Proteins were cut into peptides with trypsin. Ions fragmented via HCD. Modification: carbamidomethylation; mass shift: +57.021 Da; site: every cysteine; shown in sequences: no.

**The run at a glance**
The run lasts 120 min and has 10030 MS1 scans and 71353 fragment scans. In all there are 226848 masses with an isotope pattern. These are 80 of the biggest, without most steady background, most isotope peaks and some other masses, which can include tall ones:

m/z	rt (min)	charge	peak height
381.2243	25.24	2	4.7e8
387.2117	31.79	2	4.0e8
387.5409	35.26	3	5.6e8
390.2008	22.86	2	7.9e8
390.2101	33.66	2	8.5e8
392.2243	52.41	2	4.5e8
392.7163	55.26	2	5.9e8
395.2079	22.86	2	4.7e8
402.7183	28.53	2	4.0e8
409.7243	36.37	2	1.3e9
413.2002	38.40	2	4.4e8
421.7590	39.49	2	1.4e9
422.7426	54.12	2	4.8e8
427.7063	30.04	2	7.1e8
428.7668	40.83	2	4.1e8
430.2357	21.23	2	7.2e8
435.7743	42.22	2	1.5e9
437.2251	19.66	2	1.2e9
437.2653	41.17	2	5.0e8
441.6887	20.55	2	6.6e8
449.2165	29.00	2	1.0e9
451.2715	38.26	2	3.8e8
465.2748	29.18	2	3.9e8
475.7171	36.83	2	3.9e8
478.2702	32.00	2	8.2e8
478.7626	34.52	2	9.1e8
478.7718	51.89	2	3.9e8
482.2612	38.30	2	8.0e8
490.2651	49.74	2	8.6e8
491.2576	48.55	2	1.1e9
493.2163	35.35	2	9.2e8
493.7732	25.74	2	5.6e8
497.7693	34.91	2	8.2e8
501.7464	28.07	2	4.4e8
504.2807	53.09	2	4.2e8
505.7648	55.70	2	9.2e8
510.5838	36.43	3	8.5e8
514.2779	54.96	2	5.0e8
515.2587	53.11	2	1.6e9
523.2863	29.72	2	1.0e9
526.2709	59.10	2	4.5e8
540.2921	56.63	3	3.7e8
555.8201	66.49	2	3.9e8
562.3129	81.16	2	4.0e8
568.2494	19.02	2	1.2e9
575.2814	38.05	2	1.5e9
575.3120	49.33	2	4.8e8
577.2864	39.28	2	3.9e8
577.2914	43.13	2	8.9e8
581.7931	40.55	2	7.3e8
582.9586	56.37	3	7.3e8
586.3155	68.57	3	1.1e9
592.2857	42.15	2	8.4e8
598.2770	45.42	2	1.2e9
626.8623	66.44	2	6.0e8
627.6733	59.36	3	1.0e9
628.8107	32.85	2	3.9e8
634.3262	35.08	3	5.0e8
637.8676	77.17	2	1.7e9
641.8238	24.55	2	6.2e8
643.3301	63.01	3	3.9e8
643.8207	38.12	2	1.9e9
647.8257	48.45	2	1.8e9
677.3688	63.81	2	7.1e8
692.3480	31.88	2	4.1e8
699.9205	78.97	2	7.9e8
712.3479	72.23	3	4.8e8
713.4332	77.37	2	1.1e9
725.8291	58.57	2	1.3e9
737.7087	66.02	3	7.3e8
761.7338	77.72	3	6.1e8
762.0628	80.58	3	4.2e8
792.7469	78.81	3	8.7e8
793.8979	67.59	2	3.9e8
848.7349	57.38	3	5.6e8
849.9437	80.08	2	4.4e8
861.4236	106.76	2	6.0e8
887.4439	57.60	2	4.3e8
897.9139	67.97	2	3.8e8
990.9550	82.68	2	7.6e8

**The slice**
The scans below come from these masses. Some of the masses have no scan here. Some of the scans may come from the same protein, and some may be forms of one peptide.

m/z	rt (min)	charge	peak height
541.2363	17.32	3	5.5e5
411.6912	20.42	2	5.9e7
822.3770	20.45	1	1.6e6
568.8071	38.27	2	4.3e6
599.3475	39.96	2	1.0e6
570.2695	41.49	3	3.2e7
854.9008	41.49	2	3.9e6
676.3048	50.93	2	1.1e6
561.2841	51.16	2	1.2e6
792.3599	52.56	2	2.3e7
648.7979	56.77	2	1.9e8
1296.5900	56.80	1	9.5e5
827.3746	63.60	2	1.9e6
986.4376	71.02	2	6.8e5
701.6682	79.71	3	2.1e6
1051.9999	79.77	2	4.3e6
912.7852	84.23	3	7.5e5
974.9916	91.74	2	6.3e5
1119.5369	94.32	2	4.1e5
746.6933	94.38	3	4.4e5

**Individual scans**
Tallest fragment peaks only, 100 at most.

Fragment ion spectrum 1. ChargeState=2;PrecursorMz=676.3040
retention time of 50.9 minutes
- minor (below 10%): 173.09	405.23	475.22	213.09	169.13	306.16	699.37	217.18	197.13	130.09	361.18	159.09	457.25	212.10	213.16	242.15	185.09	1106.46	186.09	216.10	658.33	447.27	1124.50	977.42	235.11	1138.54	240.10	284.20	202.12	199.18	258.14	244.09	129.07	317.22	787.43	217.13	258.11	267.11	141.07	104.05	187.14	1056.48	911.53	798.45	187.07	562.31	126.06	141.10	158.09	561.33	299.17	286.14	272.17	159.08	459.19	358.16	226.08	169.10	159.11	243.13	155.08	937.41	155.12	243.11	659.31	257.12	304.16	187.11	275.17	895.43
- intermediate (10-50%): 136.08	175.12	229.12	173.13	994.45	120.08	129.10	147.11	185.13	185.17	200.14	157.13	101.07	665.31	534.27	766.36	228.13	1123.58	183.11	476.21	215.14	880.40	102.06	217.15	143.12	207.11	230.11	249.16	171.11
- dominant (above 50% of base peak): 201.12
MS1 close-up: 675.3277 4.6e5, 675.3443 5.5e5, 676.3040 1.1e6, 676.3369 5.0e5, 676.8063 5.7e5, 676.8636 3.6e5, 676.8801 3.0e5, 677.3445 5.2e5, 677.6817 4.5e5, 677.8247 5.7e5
First choice: DLENNTMEVMR (prob. 0.99)
Matched peaks: {"175.12": "y1", "306.16": "y2", "405.23": "y3", "534.27": "y4", "665.31": "y5", "766.36": "y6", "880.40": "y7", "994.45": "y8", "229.12": "b2", "358.16": "b3", "158.09": "y1-NH3", "977.42": "y8-NH3", "1106.46": "y9-NH3", "201.12": "a2", "102.06": "immonium E", "104.05": "immonium M"}

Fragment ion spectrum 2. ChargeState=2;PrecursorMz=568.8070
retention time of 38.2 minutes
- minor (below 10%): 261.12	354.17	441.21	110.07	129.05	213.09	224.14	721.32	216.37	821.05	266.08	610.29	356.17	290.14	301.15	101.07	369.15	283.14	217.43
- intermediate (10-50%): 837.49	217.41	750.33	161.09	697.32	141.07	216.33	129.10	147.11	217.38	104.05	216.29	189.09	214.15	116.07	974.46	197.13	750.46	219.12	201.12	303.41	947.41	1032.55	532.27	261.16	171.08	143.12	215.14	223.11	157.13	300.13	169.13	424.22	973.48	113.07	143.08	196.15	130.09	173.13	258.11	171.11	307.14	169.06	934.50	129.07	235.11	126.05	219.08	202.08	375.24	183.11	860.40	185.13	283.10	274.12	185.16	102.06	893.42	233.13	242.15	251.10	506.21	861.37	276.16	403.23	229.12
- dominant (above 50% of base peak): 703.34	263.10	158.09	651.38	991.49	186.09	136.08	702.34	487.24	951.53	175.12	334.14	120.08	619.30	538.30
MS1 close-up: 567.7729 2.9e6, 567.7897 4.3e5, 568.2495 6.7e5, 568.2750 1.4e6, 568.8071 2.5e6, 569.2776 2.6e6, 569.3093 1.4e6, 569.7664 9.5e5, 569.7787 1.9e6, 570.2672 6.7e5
First choice: NANSVIYVTR (prob. 0.99)
Matched peaks: {"175.12": "y1", "276.16": "y2", "375.24": "y3", "538.30": "y4", "651.38": "y5", "750.46": "y6", "837.49": "y7", "951.53": "y8", "186.09": "b2", "300.13": "b3", "934.50": "y8-NH3", "169.06": "b2-NH3", "283.10": "b3-NH3", "369.15": "b4-H2O", "158.09": "a2", "283.14": "internal NSV-H2O", "301.15": "internal NSV", "136.08": "immonium Y"}

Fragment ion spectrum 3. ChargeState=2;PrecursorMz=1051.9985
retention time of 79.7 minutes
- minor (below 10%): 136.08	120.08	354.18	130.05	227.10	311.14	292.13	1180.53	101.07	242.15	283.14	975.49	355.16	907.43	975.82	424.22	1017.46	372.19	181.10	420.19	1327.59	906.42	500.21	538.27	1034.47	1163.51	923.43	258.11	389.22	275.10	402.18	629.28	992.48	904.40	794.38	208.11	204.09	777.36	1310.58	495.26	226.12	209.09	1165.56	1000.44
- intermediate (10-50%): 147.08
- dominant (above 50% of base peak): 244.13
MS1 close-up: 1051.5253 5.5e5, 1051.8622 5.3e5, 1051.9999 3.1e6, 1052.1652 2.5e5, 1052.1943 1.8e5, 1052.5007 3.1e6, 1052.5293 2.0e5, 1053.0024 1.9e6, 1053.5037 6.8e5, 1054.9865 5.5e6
First choice: FYLAGNQEQEFLQYQPQ (prob. 0.99)
Matched peaks: {"147.08": "y1", "244.13": "y2", "372.19": "y3", "311.14": "b2", "424.22": "b3", "495.26": "b4", "794.38": "b7", "923.43": "b8", "1180.53": "b10", "1327.59": "b11", "130.05": "y1-NH3", "226.12": "y2-H2O", "227.10": "y2-NH3", "354.18": "y3-H2O", "355.16": "y3-NH3", "777.36": "b7-NH3", "1310.58": "b11-NH3", "283.14": "a2", "242.15": "internal LQ", "258.11": "internal QE", "292.13": "internal QY", "389.22": "internal FLQ", "420.19": "internal QYQ", "101.07": "immonium Q", "120.08": "immonium F", "136.08": "immonium Y"}

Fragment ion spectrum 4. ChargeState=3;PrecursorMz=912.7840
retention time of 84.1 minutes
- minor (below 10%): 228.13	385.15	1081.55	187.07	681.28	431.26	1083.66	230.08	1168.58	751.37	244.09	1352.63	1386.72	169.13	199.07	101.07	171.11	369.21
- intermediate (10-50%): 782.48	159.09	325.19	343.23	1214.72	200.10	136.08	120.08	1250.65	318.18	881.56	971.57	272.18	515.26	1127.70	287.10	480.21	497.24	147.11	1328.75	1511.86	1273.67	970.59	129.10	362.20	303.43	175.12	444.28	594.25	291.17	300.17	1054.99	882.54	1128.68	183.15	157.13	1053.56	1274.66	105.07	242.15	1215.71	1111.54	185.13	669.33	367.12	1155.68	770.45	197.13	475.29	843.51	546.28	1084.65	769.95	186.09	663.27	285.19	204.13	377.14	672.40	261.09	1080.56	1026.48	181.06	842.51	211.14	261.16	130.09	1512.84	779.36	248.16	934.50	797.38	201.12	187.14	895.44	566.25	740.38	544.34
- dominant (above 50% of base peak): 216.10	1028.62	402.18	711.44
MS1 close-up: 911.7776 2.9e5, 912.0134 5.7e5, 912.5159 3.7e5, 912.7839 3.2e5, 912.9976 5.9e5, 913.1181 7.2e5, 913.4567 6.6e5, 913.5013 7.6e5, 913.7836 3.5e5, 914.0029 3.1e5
First choice: SQWIIGGDGASYDIGYGGLDHVIASGK (prob. 0.99)
Matched peaks: {"147.11": "y1", "204.13": "y2", "291.17": "y3", "362.20": "y4", "475.29": "y5", "1053.56": "y11", "1386.72": "y14", "1026.48": "y21^2", "1054.99": "y22^2", "1111.54": "y23^2", "216.10": "b2", "402.18": "b3", "515.26": "b4", "129.10": "y1-H2O", "130.09": "y1-NH3", "199.07": "b2-NH3", "385.15": "b3-NH3", "228.13": "internal IGG", "230.08": "internal GGD", "244.09": "internal DGA", "287.10": "internal GGDG", "101.07": "immonium Q", "136.08": "immonium Y", "159.09": "immonium W"}

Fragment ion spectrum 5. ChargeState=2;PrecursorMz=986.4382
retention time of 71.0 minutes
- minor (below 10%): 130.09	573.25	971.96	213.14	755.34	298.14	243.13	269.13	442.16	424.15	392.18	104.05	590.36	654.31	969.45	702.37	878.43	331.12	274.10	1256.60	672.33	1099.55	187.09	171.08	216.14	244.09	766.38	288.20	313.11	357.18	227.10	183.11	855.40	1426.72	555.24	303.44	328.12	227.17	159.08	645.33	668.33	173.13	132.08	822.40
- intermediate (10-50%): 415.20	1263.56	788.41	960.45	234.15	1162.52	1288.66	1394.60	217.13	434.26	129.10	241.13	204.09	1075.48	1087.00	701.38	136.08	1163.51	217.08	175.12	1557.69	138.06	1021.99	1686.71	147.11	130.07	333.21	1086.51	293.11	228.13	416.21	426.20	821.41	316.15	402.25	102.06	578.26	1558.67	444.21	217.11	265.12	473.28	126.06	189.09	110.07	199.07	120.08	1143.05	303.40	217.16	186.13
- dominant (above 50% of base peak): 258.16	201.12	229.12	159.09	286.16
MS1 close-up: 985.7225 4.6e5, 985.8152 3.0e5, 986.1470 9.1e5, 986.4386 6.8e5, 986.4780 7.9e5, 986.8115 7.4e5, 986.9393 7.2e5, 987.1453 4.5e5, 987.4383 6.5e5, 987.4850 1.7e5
First choice: WVEYMTSDGDSPMANLR (prob. 0.99)
Matched peaks: {"175.12": "y1", "288.20": "y2", "402.25": "y3", "473.28": "y4", "701.38": "y6", "788.41": "y7", "960.45": "y9", "1075.48": "y10", "1162.52": "y11", "1263.56": "y12", "1394.60": "y13", "1686.71": "y15", "286.16": "b2", "415.20": "b3", "578.26": "b4", "573.25": "y11-NH3^2", "258.16": "a2", "392.18": "internal VEY", "424.15": "internal EYM", "102.06": "immonium E", "104.05": "immonium M", "136.08": "immonium Y", "159.09": "immonium W"}

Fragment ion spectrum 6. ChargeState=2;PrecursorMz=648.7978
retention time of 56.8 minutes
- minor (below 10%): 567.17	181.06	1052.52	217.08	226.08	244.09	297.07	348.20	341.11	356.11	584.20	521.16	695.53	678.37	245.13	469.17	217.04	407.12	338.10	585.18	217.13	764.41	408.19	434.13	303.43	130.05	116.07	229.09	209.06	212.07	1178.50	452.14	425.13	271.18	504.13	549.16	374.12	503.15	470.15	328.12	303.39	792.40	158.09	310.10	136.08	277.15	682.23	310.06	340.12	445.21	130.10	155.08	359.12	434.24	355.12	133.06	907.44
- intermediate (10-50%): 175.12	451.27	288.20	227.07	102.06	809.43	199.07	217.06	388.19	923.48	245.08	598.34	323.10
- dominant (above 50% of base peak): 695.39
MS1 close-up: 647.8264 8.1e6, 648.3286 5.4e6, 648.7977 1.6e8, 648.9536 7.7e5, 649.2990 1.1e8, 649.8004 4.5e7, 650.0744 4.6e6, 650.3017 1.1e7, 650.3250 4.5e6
First choice: EDENNPFYLR (prob. 0.99)
Matched peaks: {"175.12": "y1", "288.20": "y2", "451.27": "y3", "598.34": "y4", "695.39": "y5", "348.20": "y5^2", "809.43": "y6", "923.48": "y7", "1052.52": "y8", "245.08": "b2", "374.12": "b3", "158.09": "y1-NH3", "271.18": "y2-NH3", "434.24": "y3-NH3", "678.37": "y5-NH3", "792.40": "y6-NH3", "227.07": "b2-H2O", "356.11": "b3-H2O", "470.15": "b4-H2O", "584.20": "b5-H2O", "585.18": "b5-NH3", "682.23": "b6-NH3", "102.06": "a1", "217.08": "a2", "217.13": "internal PF-CO", "226.08": "internal EN-H2O", "229.09": "internal NN", "244.09": "internal EN", "245.13": "internal PF", "277.15": "internal YL", "341.11": "internal DEN-H2O", "359.12": "internal DEN", "408.19": "internal PFY", "136.08": "immonium Y"}

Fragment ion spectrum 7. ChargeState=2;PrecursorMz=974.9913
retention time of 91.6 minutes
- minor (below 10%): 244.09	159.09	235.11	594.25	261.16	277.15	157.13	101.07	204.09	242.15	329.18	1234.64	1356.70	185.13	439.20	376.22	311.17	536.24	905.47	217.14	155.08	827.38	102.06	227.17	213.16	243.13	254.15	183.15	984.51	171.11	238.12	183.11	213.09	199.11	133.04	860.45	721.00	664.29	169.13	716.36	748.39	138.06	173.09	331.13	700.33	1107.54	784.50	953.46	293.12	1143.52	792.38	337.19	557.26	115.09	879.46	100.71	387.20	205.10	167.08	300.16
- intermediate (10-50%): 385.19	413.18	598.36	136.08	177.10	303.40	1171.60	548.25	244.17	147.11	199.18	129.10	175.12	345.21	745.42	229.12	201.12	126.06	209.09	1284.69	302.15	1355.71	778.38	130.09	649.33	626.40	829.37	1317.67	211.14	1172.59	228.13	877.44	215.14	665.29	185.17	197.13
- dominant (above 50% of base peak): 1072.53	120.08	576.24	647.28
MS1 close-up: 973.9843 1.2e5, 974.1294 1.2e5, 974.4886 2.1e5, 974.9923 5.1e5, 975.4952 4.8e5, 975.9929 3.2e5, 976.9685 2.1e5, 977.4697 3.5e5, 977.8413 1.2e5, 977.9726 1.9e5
First choice: EPGFYALVPDDFPGVTPK (prob. 0.99)
Matched peaks: {"147.11": "y1", "244.17": "y2", "345.21": "y3", "598.36": "y6", "745.42": "y7", "860.45": "y8", "1072.53": "y10", "1171.60": "y11", "1284.69": "y12", "1355.71": "y13", "594.25": "b5", "665.29": "b6", "778.38": "b7", "877.44": "b8", "129.10": "y1-H2O", "130.09": "y1-NH3", "209.09": "b2-H2O", "413.18": "b4-H2O", "576.24": "b5-H2O", "647.28": "b6-H2O", "102.06": "a1", "199.11": "a2", "155.08": "internal PG", "157.13": "internal AL-CO", "169.13": "internal VP-CO", "177.10": "internal GF-CO", "183.11": "internal VT-H2O", "185.13": "internal AL", "185.17": "internal LV-CO", "197.13": "internal VP", "201.12": "internal VT", "205.10": "internal GF", "213.09": "internal PD", "213.16": "internal LV", "235.11": "internal YA", "254.15": "internal PGV", "302.15": "internal PGF", "120.08": "immonium F", "136.08": "immonium Y"}

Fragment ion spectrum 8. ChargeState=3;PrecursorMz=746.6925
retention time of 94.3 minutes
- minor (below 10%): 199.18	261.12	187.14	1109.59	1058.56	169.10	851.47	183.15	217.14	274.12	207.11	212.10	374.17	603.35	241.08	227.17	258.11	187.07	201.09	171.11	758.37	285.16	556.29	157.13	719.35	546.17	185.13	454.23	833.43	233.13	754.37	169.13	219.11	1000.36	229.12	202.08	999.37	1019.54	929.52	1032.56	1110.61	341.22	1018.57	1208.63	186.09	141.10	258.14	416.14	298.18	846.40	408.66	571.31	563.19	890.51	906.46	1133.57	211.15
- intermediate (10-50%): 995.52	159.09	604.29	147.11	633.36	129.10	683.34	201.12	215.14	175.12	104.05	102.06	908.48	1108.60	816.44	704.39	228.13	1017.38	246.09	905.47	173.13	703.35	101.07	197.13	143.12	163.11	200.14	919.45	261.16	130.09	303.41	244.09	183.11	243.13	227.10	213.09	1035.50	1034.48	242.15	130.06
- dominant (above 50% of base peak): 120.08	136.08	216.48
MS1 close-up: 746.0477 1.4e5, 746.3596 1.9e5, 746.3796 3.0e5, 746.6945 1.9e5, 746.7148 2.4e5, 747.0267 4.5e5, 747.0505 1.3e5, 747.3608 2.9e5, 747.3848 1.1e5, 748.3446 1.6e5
First choice: QEEENEGSNILSGFAPEFLK (prob. 0.90)
Matched peaks: {"147.11": "y1", "633.36": "y5", "704.39": "y6", "851.47": "y7", "908.48": "y8", "995.52": "y9", "1108.60": "y10", "258.11": "b2", "1017.38": "b9", "129.10": "y1-H2O", "130.09": "y1-NH3", "241.08": "b2-NH3", "999.37": "b9-H2O", "1000.36": "b9-NH3", "101.07": "a1", "258.14": "internal LSG", "341.22": "internal NIL", "374.17": "internal PEF", "102.06": "immonium E", "120.08": "immonium F"}

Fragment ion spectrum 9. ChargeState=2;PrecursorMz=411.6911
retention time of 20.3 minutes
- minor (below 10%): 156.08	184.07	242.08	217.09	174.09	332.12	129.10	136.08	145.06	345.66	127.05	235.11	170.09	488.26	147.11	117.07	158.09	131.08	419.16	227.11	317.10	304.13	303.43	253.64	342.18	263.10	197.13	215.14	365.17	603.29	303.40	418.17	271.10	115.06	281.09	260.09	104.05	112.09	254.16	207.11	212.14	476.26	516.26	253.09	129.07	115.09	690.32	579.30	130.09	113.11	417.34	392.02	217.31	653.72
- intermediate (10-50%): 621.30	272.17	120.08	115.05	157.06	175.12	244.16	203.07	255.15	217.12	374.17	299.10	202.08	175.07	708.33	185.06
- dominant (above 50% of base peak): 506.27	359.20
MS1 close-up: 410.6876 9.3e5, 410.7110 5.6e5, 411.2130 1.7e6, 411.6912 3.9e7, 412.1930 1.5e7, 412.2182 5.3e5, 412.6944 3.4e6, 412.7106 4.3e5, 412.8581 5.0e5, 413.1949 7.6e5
First choice: GGSDFSPR (prob. 0.99)
Matched peaks: {"175.12": "y1", "272.17": "y2", "359.20": "y3", "506.27": "y4", "253.64": "y4^2", "621.30": "y5", "708.33": "y6", "115.05": "b2", "202.08": "b3", "158.09": "y1-NH3", "254.16": "y2-H2O", "255.15": "y2-NH3", "342.18": "y3-NH3", "488.26": "y4-H2O", "603.29": "y5-H2O", "690.32": "y6-H2O", "345.66": "y6-H2O^2", "374.17": "y7-H2O^2", "184.07": "b3-H2O", "299.10": "b4-H2O", "174.09": "a3", "117.07": "internal GS-CO", "127.05": "internal GS-H2O", "145.06": "internal GS", "175.07": "internal SD-CO", "185.06": "internal SD-H2O", "203.07": "internal SD", "207.11": "internal FS-CO", "235.11": "internal FS", "242.08": "internal GSD-H2O", "260.09": "internal GSD", "263.10": "internal DF", "112.09": "immonium R-NH3", "120.08": "immonium F"}

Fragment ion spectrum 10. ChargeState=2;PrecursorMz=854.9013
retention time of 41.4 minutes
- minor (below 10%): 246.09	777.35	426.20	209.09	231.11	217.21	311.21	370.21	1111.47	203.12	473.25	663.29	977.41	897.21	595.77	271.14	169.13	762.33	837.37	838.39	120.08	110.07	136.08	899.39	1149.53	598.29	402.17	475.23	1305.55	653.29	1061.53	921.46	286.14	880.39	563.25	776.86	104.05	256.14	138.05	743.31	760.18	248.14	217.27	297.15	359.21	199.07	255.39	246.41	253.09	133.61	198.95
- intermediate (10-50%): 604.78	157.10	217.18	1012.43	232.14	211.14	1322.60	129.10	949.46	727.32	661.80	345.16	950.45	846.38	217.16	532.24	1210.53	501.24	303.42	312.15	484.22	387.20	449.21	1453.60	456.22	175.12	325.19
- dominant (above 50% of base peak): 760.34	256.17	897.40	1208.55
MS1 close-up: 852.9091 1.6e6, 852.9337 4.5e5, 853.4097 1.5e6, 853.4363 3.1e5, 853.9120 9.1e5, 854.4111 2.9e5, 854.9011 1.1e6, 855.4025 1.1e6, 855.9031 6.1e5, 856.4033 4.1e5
First choice: GVVMNPVDHPMGGGEGR (prob. 0.99)
Matched peaks: {"175.12": "y1", "232.14": "y2", "475.23": "y5", "532.24": "y6", "663.29": "y7", "760.34": "y8", "897.40": "y9", "449.21": "y9^2", "1012.43": "y10", "1111.47": "y11", "1208.55": "y12", "604.78": "y12^2", "1322.60": "y13", "661.80": "y13^2", "1453.60": "y14", "727.32": "y14^2", "776.86": "y15^2", "157.10": "b2", "256.17": "b3", "387.20": "b4", "501.24": "b5", "598.29": "b6", "949.46": "b9", "743.31": "y8-NH3", "880.39": "y9-NH3", "595.77": "y12-H2O^2", "1305.55": "y13-NH3", "653.29": "y13-NH3^2", "484.22": "b5-NH3", "129.10": "a2", "473.25": "a5", "921.46": "a9", "846.38": "parent-NH3^2", "246.09": "internal MN", "253.09": "internal DH", "312.15": "internal PVD", "426.20": "internal NPVD", "104.05": "immonium M", "110.07": "immonium H"}

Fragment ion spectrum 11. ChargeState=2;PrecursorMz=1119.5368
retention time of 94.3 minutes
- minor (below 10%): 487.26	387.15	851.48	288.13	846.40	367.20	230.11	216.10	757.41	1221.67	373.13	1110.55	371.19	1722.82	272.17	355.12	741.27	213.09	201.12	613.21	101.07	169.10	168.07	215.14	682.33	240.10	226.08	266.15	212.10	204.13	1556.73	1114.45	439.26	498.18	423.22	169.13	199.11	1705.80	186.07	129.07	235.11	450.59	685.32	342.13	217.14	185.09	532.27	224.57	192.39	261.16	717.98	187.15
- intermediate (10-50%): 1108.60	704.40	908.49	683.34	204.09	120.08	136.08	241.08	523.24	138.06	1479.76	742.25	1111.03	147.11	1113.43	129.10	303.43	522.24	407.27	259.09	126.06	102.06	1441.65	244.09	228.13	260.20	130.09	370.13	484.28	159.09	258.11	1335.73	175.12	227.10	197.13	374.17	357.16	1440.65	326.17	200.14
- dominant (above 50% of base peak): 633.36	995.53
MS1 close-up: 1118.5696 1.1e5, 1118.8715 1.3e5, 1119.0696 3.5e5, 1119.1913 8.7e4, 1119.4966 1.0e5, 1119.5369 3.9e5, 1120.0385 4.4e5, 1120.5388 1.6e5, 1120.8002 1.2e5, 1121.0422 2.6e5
The same neutral mass as scan 8, in a different charge state and at about the same time. Recurring here: scan 8's b2, y1, y5, y6, y7, y8, y9 and y10.
First choice: QEEENEGSNILSGFAPEFLK (prob. 0.99)
Matched peaks: {"147.11": "y1", "260.20": "y2", "407.27": "y3", "633.36": "y5", "704.40": "y6", "851.48": "y7", "908.49": "y8", "995.53": "y9", "1108.60": "y10", "1221.67": "y11", "1335.73": "y12", "1479.76": "y14", "258.11": "b2", "387.15": "b3", "129.10": "y1-H2O", "130.09": "y1-NH3", "240.10": "b2-H2O", "241.08": "b2-NH3", "370.13": "b3-NH3", "498.18": "b4-H2O", "613.21": "b5-NH3", "741.27": "b6-H2O", "742.25": "b6-NH3", "1113.43": "b10-NH3", "101.07": "a1", "230.11": "a2", "1111.03": "parent-NH3^2", "169.10": "internal AP", "199.11": "internal PE-CO", "200.14": "internal NI-CO", "201.12": "internal LS", "216.10": "internal EN-CO", "226.08": "internal EN-H2O", "227.10": "internal PE", "228.13": "internal NI", "244.09": "internal EN", "259.09": "internal EE", "355.12": "internal EEN-H2O", "373.13": "internal EEN", "374.17": "internal PEF", "487.26": "internal PEFL", "102.06": "immonium E", "120.08": "immonium F"}

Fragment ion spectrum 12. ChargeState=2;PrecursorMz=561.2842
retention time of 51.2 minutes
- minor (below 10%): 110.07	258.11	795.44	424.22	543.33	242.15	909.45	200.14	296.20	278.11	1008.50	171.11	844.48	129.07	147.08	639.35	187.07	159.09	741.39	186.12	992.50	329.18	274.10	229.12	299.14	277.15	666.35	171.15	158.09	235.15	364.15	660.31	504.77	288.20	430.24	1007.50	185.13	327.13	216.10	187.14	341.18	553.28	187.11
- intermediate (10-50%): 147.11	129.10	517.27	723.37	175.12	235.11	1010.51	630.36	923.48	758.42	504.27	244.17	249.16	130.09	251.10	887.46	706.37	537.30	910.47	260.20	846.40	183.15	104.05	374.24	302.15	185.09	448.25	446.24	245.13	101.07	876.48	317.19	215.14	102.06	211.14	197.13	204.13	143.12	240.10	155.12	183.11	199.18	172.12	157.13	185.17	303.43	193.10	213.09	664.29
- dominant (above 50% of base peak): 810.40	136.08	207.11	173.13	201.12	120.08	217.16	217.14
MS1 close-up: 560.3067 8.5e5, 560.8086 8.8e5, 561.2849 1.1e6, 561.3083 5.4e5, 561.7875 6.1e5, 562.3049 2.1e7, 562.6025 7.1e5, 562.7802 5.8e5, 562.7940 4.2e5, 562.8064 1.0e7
First choice: SFEQLAEAAR (prob. 0.99)
Matched peaks: {"175.12": "y1", "317.19": "y3", "446.24": "y4", "517.27": "y5", "630.36": "y6", "758.42": "y7", "887.46": "y8", "235.11": "b2", "364.15": "b3", "158.09": "y1-NH3", "741.39": "y7-NH3", "207.11": "a2", "101.07": "immonium Q", "102.06": "immonium E", "120.08": "immonium F"}

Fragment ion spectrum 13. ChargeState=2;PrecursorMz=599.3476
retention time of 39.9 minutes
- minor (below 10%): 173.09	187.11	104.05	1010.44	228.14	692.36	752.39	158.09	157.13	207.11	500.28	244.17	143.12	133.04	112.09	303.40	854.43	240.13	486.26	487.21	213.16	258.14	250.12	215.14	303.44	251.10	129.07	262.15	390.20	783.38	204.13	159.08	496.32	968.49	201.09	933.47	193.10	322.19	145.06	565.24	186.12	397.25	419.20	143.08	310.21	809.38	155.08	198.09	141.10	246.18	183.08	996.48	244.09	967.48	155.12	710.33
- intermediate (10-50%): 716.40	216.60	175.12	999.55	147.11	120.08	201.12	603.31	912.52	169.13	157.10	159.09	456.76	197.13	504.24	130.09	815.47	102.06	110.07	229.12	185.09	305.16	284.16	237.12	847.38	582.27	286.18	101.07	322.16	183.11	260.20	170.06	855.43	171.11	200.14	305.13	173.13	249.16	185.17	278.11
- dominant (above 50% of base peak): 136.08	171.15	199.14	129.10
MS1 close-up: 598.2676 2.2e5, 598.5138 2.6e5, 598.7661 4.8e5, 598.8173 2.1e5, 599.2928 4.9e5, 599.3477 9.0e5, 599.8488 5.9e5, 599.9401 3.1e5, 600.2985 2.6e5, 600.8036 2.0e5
First choice: VVSPVLVNNEK (prob. 0.99)
Matched peaks: {"147.11": "y1", "390.20": "y3", "504.24": "y4", "603.31": "y5", "716.40": "y6", "815.47": "y7", "912.52": "y8", "456.76": "y8^2", "999.55": "y9", "500.28": "y9^2", "199.14": "b2", "286.18": "b3", "129.10": "y1-H2O", "130.09": "y1-NH3", "258.14": "y2-H2O", "171.15": "a2", "284.16": "internal VSP", "310.21": "internal PVL", "102.06": "immonium E"}

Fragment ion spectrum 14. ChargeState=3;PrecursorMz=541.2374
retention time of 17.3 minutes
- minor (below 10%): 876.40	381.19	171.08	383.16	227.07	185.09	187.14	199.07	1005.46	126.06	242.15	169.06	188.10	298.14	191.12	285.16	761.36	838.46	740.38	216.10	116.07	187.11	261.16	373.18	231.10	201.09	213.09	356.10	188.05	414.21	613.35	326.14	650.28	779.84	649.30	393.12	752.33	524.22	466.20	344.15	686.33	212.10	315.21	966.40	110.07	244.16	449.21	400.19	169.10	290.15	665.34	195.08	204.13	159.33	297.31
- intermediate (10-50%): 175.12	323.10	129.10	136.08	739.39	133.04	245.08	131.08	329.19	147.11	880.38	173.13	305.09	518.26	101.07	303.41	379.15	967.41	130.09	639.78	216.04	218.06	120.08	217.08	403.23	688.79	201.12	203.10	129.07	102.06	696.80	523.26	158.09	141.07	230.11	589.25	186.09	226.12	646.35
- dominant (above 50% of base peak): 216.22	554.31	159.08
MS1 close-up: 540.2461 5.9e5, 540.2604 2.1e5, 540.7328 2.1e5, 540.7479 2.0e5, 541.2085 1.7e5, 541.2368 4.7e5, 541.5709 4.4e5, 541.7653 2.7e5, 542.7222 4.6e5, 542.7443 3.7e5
First choice: TGANTGDEDDKDLN(deam)R (prob. 0.99)
Matched peaks: {"175.12": "y1", "290.15": "y2", "403.23": "y3", "518.26": "y4", "646.35": "y5", "381.19": "y6^2", "876.40": "y7", "1005.46": "y8", "589.25": "y10^2", "639.78": "y11^2", "696.80": "y12^2", "159.08": "b2", "230.11": "b3", "158.09": "y1-NH3", "141.07": "b2-H2O", "212.10": "b3-H2O", "131.08": "a2", "344.15": "internal DLN(deam)", "102.06": "immonium E"}

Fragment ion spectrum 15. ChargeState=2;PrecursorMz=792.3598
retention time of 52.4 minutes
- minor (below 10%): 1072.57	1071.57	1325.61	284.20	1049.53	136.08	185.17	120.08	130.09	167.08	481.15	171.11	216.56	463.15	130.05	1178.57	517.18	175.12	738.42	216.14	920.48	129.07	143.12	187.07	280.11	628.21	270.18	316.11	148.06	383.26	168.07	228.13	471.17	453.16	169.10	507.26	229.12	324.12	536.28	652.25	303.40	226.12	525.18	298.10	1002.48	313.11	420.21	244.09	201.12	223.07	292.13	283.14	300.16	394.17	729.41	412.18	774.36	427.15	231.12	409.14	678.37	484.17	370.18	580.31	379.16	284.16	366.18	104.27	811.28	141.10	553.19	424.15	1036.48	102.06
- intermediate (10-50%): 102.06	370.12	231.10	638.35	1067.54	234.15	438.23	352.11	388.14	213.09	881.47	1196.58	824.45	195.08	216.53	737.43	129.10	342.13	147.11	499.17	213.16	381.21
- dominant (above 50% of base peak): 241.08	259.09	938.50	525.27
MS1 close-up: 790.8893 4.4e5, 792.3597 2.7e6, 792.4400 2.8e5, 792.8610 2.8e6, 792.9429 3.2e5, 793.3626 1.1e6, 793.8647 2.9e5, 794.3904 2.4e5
First choice: EEEEEGGSVLSGFSK (prob. 0.99)
Matched peaks: {"147.11": "y1", "234.15": "y2", "381.21": "y3", "438.23": "y4", "525.27": "y5", "638.35": "y6", "737.43": "y7", "824.45": "y8", "881.47": "y9", "938.50": "y10", "1067.54": "y11", "1196.58": "y12", "259.09": "b2", "388.14": "b3", "517.18": "b4", "129.10": "y1-H2O", "130.09": "y1-NH3", "216.14": "y2-H2O", "507.26": "y5-H2O", "920.48": "y10-H2O", "1049.53": "y11-H2O", "1178.57": "y12-H2O", "241.08": "b2-H2O", "370.12": "b3-H2O", "499.17": "b4-H2O", "628.21": "b5-H2O", "102.06": "a1", "231.10": "a2", "185.17": "internal VL-CO", "187.07": "internal EG", "201.12": "internal LS", "213.16": "internal VL", "244.09": "internal EGG", "292.13": "internal SGF", "298.10": "internal EEG-H2O", "316.11": "internal EEG", "379.16": "internal SGFS", "120.08": "immonium F"}

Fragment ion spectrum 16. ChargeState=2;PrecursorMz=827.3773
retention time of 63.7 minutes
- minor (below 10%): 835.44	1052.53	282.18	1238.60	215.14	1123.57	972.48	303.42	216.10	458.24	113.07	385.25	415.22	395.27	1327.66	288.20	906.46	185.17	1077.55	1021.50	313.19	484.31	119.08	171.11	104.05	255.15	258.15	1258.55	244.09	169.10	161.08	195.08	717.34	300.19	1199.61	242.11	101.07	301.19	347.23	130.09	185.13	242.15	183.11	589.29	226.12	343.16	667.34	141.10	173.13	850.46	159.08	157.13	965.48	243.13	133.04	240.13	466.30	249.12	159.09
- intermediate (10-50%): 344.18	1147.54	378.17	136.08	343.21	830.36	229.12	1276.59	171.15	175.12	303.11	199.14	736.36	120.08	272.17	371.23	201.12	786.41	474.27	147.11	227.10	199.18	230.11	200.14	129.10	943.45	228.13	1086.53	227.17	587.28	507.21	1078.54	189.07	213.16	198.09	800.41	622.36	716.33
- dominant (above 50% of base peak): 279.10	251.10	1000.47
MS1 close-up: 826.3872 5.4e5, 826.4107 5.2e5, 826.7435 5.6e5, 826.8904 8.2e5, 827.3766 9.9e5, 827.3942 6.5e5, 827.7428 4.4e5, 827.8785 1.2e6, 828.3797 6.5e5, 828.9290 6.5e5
First choice: DYVEFGLNEEDAPR (prob. 0.99)
Matched peaks: {"175.12": "y1", "272.17": "y2", "343.21": "y3", "458.24": "y4", "587.28": "y5", "716.33": "y6", "830.36": "y7", "943.45": "y8", "1000.47": "y9", "1147.54": "y10", "1276.59": "y11", "279.10": "b2", "378.17": "b3", "507.21": "b4", "255.15": "y2-NH3", "1258.55": "y11-H2O", "251.10": "a2", "141.10": "internal AP-CO", "169.10": "internal AP", "171.11": "internal GL", "200.14": "internal LN-CO", "201.12": "internal VE-CO", "216.10": "internal NE-CO", "228.13": "internal LN", "229.12": "internal VE", "244.09": "internal NE", "120.08": "immonium F", "136.08": "immonium Y"}

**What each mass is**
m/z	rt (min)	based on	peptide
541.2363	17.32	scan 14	TGANTGDEDDKDLN(deam)R
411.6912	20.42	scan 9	GGSDFSPR
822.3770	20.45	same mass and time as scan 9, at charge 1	GGSDFSPR
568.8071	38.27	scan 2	NANSVIYVTR
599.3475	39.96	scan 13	VVSPVLVNNEK
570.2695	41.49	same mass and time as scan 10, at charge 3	GVVMNPVDHPMGGGEGR
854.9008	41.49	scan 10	GVVMNPVDHPMGGGEGR
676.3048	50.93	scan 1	DLENNTMEVMR
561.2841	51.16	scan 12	SFEQLAEAAR
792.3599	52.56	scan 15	EEEEEGGSVLSGFSK
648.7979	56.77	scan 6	EDENNPFYLR
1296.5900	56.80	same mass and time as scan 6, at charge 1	EDENNPFYLR
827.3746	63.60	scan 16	DYVEFGLNEEDAPR
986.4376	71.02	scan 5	WVEYMTSDGDSPMANLR
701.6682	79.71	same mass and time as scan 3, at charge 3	FYLAGNQEQEFLQYQPQ
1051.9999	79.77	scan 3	FYLAGNQEQEFLQYQPQ
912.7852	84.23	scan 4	SQWIIGGDGASYDIGYGGLDHVIASGK
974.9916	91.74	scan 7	EPGFYALVPDDFPGVTPK
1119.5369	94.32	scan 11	QEEENEGSNILSGFAPEFLK
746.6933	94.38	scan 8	QEEENEGSNILSGFAPEFLK